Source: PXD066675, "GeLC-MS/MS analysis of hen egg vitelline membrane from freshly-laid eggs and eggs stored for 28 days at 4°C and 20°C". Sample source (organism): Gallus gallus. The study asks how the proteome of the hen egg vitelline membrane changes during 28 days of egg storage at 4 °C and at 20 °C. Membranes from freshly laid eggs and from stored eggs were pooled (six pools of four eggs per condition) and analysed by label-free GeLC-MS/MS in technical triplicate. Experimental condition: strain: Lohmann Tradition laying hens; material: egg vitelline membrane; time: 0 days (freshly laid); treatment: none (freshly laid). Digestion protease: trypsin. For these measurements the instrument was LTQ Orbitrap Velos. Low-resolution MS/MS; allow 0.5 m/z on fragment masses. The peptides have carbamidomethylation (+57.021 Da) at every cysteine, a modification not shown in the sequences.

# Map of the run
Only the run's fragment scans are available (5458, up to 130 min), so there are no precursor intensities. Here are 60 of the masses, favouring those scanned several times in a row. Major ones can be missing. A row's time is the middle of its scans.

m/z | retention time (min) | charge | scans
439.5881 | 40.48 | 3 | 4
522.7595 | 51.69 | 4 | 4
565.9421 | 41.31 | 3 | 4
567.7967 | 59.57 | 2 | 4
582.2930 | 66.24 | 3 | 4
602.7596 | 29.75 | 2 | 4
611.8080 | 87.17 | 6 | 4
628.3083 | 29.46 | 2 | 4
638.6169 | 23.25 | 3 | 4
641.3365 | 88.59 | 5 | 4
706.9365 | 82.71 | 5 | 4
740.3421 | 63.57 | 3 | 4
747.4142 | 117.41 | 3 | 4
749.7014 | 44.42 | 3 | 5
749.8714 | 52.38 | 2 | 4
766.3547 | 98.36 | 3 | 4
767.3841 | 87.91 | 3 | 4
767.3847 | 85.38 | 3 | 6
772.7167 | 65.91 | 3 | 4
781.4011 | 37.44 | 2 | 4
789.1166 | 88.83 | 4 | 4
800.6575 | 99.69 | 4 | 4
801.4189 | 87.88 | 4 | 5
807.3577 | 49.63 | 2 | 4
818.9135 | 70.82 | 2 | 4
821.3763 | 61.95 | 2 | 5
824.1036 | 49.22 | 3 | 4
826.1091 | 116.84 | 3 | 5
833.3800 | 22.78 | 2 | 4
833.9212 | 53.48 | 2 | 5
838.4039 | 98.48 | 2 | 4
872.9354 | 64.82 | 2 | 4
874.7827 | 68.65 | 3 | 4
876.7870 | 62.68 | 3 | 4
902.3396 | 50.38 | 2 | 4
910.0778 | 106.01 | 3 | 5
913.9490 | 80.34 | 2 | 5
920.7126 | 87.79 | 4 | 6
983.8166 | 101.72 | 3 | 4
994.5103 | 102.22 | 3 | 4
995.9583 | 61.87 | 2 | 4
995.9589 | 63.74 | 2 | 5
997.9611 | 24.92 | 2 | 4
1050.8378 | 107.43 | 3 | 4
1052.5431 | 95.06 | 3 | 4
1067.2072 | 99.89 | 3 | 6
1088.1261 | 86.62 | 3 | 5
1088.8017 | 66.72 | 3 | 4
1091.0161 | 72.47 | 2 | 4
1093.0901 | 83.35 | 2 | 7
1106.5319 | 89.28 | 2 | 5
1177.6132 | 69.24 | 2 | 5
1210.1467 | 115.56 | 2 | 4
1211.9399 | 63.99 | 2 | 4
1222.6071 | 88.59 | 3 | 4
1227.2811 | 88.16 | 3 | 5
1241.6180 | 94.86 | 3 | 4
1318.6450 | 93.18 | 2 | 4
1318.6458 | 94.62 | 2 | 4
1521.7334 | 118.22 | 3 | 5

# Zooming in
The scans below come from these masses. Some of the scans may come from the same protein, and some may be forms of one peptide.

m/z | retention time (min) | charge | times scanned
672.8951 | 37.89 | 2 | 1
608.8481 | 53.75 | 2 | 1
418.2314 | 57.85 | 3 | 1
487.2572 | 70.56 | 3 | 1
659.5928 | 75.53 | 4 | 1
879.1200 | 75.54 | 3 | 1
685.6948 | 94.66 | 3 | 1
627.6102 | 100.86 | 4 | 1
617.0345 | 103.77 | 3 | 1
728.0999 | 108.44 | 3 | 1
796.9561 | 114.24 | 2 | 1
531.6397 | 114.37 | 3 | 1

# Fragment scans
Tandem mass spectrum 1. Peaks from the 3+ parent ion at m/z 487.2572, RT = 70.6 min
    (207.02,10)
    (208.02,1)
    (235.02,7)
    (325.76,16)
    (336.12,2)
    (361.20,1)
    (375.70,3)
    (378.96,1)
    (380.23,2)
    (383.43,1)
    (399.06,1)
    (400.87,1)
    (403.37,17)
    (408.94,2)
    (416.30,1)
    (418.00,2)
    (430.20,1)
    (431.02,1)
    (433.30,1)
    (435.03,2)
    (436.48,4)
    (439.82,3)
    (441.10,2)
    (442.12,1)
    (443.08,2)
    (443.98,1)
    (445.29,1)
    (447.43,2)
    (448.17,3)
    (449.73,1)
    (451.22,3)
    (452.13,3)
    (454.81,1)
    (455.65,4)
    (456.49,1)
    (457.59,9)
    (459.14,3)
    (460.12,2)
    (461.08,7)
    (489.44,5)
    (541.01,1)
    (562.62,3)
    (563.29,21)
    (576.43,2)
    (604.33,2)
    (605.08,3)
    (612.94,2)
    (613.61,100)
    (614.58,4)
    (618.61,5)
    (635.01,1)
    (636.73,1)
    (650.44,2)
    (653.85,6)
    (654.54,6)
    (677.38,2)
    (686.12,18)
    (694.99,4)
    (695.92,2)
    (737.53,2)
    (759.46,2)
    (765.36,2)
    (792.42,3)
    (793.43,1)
Possible identities:
1. AYTFVIDFNNKK (confident, 99%)
Fragment assignments: 207.02 is a2+ | 235.02 is b2+ | 325.76 is y5++ | 336.12 is b3+ | 403.37 is y10-H2O+++ | 439.82 is y7++ | 457.59 is y11-H2O+++ | 489.44 is y8++ | 563.29 is y9++ | 613.61 is y10++ | 686.12 is y11-H2O++ | 694.99 is y11++ | 792.42 is b7-H2O+ | 793.43 is b7-H2O+ 13C

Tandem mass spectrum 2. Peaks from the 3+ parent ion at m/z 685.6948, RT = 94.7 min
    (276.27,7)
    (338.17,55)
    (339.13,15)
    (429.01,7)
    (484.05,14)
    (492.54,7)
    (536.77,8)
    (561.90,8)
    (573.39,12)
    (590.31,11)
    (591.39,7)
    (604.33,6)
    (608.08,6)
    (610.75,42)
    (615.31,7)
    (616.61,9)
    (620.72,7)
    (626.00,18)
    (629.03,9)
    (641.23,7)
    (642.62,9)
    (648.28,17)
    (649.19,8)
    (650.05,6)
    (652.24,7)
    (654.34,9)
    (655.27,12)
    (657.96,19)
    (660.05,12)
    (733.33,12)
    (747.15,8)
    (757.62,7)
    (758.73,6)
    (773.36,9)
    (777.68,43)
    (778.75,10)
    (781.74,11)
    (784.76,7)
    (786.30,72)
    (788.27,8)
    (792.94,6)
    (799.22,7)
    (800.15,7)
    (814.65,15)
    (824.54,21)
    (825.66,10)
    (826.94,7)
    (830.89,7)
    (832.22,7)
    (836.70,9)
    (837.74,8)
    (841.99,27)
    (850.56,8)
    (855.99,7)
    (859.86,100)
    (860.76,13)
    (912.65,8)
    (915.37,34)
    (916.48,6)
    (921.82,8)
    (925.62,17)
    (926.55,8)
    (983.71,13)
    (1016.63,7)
Possible identities:
1. ILFKAEPLAFTFSHDYR (confident, 99%)
Fragment assignments: 338.17 is y2+ | 492.54 is b9++ | 536.77 is y8++ | 590.31 is y4+ | 610.75 is y15+++ | 616.61 is b11++ | 629.03 is y10++ | 648.28 is y16+++ | 777.68 is y13++ | 824.54 is y6+ | 825.66 is y6+ 13C | 850.56 is b15-H2O++ | 859.86 is b15++ | 912.65 is b8+ | 915.37 is y15++ | 925.62 is y7+ | 926.55 is y7+ 13C | 983.71 is b9+

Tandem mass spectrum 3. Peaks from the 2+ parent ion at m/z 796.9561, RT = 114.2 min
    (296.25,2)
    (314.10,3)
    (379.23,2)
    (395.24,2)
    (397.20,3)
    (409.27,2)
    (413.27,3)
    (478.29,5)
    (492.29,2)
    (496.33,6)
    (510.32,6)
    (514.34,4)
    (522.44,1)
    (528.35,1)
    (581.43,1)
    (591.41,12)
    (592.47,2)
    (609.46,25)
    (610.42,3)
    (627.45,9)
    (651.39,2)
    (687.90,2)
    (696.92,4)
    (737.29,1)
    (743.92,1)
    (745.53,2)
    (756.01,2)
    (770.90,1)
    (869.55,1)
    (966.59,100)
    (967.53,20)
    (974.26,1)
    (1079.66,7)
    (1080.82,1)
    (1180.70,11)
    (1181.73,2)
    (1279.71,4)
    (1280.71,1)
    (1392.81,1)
Possible identities:
1. TVIVTIPAFEFSLR (confident, 99%)
Fragment assignments: 296.25 is b3-H2O+ | 314.10 is b3+ | 413.27 is b4+ | 496.33 is b5-H2O+ | 514.34 is b5+ | 609.46 is b6-H2O+ | 627.45 is b6+ | 651.39 is y5+ | 696.92 is y12++ | 966.59 is y8+ | 967.53 is y8+ 13C | 1079.66 is y9+ | 1080.82 is y9+ 13C | 1180.70 is y10+ | 1181.73 is y10+ 13C | 1279.71 is y11+ | 1280.71 is y11+ 13C

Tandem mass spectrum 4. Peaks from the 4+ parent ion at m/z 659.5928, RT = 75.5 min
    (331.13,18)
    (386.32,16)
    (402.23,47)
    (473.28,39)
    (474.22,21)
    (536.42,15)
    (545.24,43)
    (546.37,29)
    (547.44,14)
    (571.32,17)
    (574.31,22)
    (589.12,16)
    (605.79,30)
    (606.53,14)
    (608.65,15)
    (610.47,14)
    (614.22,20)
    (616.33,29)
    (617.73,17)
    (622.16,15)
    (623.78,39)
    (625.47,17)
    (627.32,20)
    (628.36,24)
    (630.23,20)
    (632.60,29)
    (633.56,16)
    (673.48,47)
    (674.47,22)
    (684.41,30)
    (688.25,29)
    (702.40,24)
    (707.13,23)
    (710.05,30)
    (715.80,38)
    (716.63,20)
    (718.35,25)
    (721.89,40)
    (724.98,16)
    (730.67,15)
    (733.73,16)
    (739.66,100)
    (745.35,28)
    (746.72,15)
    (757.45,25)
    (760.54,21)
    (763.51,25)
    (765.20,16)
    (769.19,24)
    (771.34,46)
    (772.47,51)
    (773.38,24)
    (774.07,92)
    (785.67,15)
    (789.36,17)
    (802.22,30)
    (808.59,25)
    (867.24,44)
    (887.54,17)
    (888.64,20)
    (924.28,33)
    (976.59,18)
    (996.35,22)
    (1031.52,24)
Possible identities:
1. VLLRYDSEKAELEWNSGATAAVGR (confident, 99%)
Fragment assignments: 331.13 is y3+ | 402.23 is y4+ | 473.28 is y5+ | 545.24 is y11++ | 574.31 is y6+ | 627.32 is y7-H2O+ or b5-H2O+ | 628.36 is b5-NH3+ or y7-NH3+ | 702.40 is y8+ | 721.89 is b19+++ or y14-H2O++ | 760.54 is b6+ | 774.07 is b13++ | 789.36 is y9+ | 867.24 is b14++ | 924.28 is b15++ | 976.59 is b8+ | 996.35 is y19++ or b17++ | 1031.52 is b18++

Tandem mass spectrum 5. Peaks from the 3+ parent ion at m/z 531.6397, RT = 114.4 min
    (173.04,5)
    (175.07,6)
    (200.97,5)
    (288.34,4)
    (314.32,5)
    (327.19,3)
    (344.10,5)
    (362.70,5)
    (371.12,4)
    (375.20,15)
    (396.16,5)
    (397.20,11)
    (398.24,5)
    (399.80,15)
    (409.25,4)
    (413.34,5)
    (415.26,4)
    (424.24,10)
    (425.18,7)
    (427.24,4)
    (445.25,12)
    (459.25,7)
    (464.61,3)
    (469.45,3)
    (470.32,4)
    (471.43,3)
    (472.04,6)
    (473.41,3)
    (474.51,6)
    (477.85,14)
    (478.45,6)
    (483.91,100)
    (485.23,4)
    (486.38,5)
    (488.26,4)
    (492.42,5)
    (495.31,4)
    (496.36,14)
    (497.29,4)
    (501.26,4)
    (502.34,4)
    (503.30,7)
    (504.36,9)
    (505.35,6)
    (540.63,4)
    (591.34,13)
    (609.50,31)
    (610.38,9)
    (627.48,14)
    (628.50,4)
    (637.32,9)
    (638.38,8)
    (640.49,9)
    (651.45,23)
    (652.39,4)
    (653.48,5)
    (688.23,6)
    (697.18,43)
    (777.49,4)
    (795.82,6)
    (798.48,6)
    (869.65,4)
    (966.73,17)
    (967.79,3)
The same neutral mass as scan 3, in a different charge state and at about the same time. The peaks in common include that scan's b3+, b4+, b6+, y5+ and y12++.
Possible identities:
1. TVIVTIPAFEFSLR (confident, 99%)
Fragment assignments: 288.34 is y2+ | 314.32 is b3+ | 375.20 is y3+ | 399.80 is y6++ | 413.34 is b4+ | 483.91 is y8++ | 496.36 is b5-H2O+ | 497.29 is b5-H2O+ 13C | 504.36 is y4-H2O+ | 609.50 is b6-H2O+ | 610.38 is b6-H2O+ 13C | 627.48 is b6+ | 628.50 is b6+ 13C | 640.49 is y11++ | 651.45 is y5+ | 652.39 is y5+ 13C | 653.48 is b12++ | 697.18 is y12++ | 798.48 is y6+ | 869.65 is y7+

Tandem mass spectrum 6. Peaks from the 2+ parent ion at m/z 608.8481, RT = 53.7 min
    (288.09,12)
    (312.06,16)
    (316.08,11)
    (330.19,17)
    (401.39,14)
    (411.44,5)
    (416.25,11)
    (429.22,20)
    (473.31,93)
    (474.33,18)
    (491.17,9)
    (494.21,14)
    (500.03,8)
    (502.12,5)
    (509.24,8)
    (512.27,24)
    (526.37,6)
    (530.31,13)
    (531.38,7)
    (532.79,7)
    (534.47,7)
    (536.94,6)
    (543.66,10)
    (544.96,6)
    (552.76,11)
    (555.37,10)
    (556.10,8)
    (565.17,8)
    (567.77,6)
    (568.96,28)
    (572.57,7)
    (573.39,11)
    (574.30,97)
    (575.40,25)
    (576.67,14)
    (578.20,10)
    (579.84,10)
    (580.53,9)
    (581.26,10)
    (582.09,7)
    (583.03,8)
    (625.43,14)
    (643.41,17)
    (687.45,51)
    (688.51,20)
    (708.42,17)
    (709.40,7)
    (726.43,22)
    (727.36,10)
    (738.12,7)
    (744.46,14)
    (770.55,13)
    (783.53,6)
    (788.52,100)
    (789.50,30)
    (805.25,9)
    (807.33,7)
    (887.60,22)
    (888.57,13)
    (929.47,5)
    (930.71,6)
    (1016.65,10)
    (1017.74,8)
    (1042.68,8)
Possible identities:
1. ISEVTLTGQIR (confident, 99%)
Fragment assignments: 288.09 is y2+ or y5++ | 330.19 is b3+ | 416.25 is y3+ | 429.22 is b4+ | 473.31 is y4+ | 474.33 is y4+ 13C | 512.27 is b5-H2O+ | 530.31 is b5+ | 574.30 is y5+ | 575.40 is y5+ 13C | 625.43 is b6-H2O+ | 643.41 is b6+ | 687.45 is y6+ | 688.51 is y6+ 13C | 726.43 is b7-H2O+ | 727.36 is b7-H2O+ 13C | 744.46 is b7+ | 783.53 is b8-H2O+ | 788.52 is y7+ | 789.50 is y7+ 13C | 887.60 is y8+ | 888.57 is y8+ 13C | 929.47 is b9+ | 1016.65 is y9+ | 1017.74 is y9+ 13C | 1042.68 is b10+

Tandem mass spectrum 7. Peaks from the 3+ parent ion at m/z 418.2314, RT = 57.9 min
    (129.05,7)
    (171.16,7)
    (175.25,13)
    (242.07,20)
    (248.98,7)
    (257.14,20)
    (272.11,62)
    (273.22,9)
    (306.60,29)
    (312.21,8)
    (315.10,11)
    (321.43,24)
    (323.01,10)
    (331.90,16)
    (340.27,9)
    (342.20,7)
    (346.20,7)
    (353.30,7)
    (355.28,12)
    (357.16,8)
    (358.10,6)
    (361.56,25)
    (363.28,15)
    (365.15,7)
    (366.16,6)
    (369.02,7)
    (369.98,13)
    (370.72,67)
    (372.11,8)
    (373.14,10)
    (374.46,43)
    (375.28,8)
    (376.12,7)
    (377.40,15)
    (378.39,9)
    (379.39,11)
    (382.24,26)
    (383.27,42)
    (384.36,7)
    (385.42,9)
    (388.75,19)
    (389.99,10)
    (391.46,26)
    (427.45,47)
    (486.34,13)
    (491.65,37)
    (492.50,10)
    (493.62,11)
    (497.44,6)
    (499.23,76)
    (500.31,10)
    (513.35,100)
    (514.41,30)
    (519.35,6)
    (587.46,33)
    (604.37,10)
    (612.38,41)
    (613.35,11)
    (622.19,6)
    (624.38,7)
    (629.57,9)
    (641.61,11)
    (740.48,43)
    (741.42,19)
Possible identities:
1. HVFDLQLQPR (confident, 99%)
Fragment assignments: 175.25 is y1+ | 272.11 is y2+ | 306.60 is b5++ | 321.43 is y5++ | 370.72 is b6++ | 382.24 is y3-H2O+ | 383.27 is y3-NH3+ | 427.45 is b7++ | 491.65 is b8++ | 499.23 is b4+ | 500.31 is b4+ 13C | 513.35 is y4+ | 514.41 is y4+ 13C | 612.38 is b5+ | 613.35 is b5+ 13C | 624.38 is y5-NH3+ | 740.48 is b6+ | 741.42 is b6+ 13C

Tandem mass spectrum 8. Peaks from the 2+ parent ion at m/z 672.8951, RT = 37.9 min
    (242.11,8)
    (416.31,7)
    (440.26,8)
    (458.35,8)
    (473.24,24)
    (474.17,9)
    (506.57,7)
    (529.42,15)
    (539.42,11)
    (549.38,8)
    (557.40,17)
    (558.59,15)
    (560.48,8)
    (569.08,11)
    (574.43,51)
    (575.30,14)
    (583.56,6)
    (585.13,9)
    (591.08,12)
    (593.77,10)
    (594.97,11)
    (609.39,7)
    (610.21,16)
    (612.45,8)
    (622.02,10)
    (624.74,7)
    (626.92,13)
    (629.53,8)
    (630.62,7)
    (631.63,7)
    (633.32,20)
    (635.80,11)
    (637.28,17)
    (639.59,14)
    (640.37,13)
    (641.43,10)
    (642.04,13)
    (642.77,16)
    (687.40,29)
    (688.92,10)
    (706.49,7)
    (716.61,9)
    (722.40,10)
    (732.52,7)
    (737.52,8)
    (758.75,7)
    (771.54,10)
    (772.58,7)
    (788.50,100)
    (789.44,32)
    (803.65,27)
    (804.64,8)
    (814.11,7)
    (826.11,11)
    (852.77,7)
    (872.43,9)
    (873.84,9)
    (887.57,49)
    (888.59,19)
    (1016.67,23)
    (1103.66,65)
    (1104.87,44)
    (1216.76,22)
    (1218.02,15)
Compared with scan 6, the neutral mass is about 128.09 Da heavier. Shared peaks include that scan's y3+, y4+, y5+, y6+, y7+, y8+ and y9+. Moved by the same mass: that scan's b3+ to 458.35 (b4+ here), b4+ to 557.40 (b5+ here), b6+ to 771.54 (b7+ here), b7+ to 872.43 (b8+ here).
Possible identities:
1. KISEVTLTGQIR (confident, 99%)
Fragment assignments: 242.11 is b2+ | 416.31 is y3+ | 440.26 is b4-H2O+ | 458.35 is b4+ | 473.24 is y4+ | 474.17 is y4+ 13C | 529.42 is a5+ | 539.42 is b5-H2O+ | 557.40 is b5+ | 574.43 is y5+ | 575.30 is y5+ 13C | 687.40 is y6+ | 771.54 is b7+ | 788.50 is y7+ | 789.44 is y7+ 13C | 872.43 is b8+ | 887.57 is y8+ | 888.59 is y8+ 13C | 1016.67 is y9+ | 1103.66 is y10+ | 1216.76 is y11+

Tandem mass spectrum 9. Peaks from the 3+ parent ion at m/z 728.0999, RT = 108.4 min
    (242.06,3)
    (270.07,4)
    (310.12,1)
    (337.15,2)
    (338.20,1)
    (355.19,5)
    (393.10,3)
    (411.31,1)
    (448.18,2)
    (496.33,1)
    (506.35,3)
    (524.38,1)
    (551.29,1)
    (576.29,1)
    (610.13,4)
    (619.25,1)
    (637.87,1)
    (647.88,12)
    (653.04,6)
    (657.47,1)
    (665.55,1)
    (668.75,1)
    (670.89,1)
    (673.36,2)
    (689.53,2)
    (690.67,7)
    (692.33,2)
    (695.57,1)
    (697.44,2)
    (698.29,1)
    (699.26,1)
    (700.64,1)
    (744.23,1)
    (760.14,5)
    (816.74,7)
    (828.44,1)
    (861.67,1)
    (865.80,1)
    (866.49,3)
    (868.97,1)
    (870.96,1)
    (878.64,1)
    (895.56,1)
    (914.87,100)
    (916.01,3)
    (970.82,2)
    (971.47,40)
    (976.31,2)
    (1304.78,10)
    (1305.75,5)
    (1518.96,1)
Possible identities:
1. IKLPVITIPEELFLKSEGR (confident, 99%)
Fragment assignments: 242.06 is b2+ | 337.15 is b3-H2O+ | 355.19 is b3+ | 448.18 is y4+ | 610.13 is y16+++ | 647.88 is y17+++ | 653.04 is y11++ | 690.67 is y18+++ | 760.14 is y13++ | 816.74 is y14++ | 914.87 is y16++ | 971.47 is y17++ | 1304.78 is y11+ | 1305.75 is y11+ 13C

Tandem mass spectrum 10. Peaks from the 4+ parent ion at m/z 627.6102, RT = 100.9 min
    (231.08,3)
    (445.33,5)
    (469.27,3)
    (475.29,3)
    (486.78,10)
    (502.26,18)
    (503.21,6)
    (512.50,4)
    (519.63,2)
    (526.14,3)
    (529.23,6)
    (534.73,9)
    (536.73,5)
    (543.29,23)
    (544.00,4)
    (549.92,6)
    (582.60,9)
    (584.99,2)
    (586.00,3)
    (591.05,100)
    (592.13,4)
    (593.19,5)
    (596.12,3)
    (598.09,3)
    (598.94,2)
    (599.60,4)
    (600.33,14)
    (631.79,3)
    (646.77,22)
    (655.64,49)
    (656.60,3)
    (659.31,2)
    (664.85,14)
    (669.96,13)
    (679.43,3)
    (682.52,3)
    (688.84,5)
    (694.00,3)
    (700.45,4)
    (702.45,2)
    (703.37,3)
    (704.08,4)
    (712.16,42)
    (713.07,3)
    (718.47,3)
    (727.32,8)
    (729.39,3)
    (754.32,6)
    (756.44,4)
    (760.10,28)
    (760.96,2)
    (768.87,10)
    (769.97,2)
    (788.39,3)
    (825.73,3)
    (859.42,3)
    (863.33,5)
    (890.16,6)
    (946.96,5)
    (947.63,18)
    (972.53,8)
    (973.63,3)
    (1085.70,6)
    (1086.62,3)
Possible identities:
1. TEVSNKAELLLEPLKLNLGGNVR (confident, 99%)
Fragment assignments: 231.08 is b2+ | 445.33 is y4+ | 486.78 is b9++ | 502.26 is y5+ | 503.21 is y5+ 13C | 543.29 is b10++ | 582.60 is y11-NH3++ | 591.05 is y11++ | 600.33 is b11++ | 646.77 is y12-H2O++ or y12-NH3++ | 655.64 is y12++ | 659.31 is b6+ | 664.85 is b12++ | 712.16 is y13++ | 729.39 is y7+ | 768.87 is y14++ | 859.42 is b8+ | 972.53 is b9+ | 973.63 is b9+ 13C | 1085.70 is b10+ | 1086.62 is b10+ 13C

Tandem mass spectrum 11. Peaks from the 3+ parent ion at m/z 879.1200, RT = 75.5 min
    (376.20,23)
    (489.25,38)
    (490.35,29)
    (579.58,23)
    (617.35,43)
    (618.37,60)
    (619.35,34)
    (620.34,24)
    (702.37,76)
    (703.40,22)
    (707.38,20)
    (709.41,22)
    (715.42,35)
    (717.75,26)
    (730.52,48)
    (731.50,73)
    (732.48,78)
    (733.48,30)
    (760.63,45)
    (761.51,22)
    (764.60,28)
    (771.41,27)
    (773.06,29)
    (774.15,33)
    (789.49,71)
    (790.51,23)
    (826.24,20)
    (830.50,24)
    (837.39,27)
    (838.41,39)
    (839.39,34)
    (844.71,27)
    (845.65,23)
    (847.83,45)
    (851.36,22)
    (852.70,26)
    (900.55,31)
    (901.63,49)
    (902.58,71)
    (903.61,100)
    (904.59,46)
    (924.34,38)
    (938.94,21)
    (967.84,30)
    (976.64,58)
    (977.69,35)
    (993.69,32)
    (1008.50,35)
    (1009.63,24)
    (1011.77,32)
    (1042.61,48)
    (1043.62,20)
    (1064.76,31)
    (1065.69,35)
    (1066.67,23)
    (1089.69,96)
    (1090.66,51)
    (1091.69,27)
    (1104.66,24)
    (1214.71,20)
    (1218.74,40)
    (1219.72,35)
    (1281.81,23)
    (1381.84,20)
Same neutral mass as scan 4, in a different charge state and at about the same time. Recurring here: that scan's b6+, b8+, b13++, b15++, y8+ and y9+.
Possible identities:
1. VLLRYDSEKAELEWNSGATAAVGR (probable, 90%)
Fragment assignments: 702.37 is y8+ | 703.40 is y8+ 13C | 709.41 is b12++ | 760.63 is b6+ | 761.51 is b6+ 13C | 774.15 is b13++ | 789.49 is y9+ | 790.51 is y9+ 13C | 830.50 is y16++ or b7-NH3+ | 903.61 is y10+ | 904.59 is y10+ 13C | 924.34 is b15++ | 938.94 is y18++ | 967.84 is b16++ | 976.64 is b8+ | 977.69 is b8+ 13C | 1089.69 is y11+ | 1090.66 is y11+ 13C | 1104.66 is b9+ | 1218.74 is y12+ | 1219.72 is y12+ 13C

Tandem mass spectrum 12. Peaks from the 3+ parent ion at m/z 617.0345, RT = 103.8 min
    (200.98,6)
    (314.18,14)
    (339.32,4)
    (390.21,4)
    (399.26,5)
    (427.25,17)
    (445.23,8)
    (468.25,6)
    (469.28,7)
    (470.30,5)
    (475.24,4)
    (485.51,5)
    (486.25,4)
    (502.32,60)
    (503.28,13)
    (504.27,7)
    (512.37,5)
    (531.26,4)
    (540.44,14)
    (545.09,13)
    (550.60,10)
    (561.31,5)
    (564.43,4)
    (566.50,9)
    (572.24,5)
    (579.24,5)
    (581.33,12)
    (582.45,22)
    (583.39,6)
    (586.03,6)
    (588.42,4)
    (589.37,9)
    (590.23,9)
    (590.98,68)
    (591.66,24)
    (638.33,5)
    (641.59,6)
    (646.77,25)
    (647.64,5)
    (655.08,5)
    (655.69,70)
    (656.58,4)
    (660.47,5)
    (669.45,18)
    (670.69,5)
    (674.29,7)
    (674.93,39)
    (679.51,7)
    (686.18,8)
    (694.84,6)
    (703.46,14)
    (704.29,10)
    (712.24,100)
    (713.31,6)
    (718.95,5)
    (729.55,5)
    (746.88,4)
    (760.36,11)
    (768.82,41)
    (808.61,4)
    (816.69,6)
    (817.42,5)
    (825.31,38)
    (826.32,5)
Compared with scan 10, this peptide measures about 658.33 Da lighter. Recurring here: that scan's y4+, y5+, y7+, y11++, y12++, y13++ and y14++. Shifted by that mass: that scan's b9+ to 314.18 (b3+ here), b10+ to 427.25 (b4+ here).
Possible identities:
1. AELLLEPLKLNLGGNVR (confident, 99%)
Fragment assignments: 314.18 is b3+ | 427.25 is b4+ | 445.23 is y4+ | 502.32 is y5+ | 503.28 is y5+ 13C | 540.44 is b5+ | 550.60 is y15+++ | 590.98 is y11++ | 655.69 is y12++ | 669.45 is b6+ | 712.24 is y13++ | 729.55 is y7+ | 768.82 is y14++ | 825.31 is y15++

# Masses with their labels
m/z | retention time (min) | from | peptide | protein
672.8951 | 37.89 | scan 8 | KISEVTLTGQIR | APOB
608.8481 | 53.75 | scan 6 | ISEVTLTGQIR | APOB
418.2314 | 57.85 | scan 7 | HVFDLQLQPR | APOB
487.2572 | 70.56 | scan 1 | AYTFVIDFNNKK | APOB
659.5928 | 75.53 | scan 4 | VLLRYDSEKAELEWNSGATAAVGR | APOB
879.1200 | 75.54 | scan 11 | VLLRYDSEKAELEWNSGATAAVGR | APOB
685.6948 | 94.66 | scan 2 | ILFKAEPLAFTFSHDYR | APOB
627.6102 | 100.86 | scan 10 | TEVSNKAELLLEPLKLNLGGNVR | APOB
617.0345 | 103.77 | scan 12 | AELLLEPLKLNLGGNVR | APOB
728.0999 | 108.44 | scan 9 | IKLPVITIPEELFLKSEGR | APOB
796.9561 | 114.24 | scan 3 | TVIVTIPAFEFSLR | APOB
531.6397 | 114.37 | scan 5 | TVIVTIPAFEFSLR | APOB

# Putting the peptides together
- Scans 1, 2, 3, 4, 5, 6, 7, 8, 9, 10, 11 and 12: 10 peptides of Apolipoprotein B (APOB, A0A8V0XV56). These scans cover residues 1081-1103, 1157-1180, 1258-1276, 1774-1783, 1798-1820, 1923-1939 and 2583-2596 of its 4631 residues.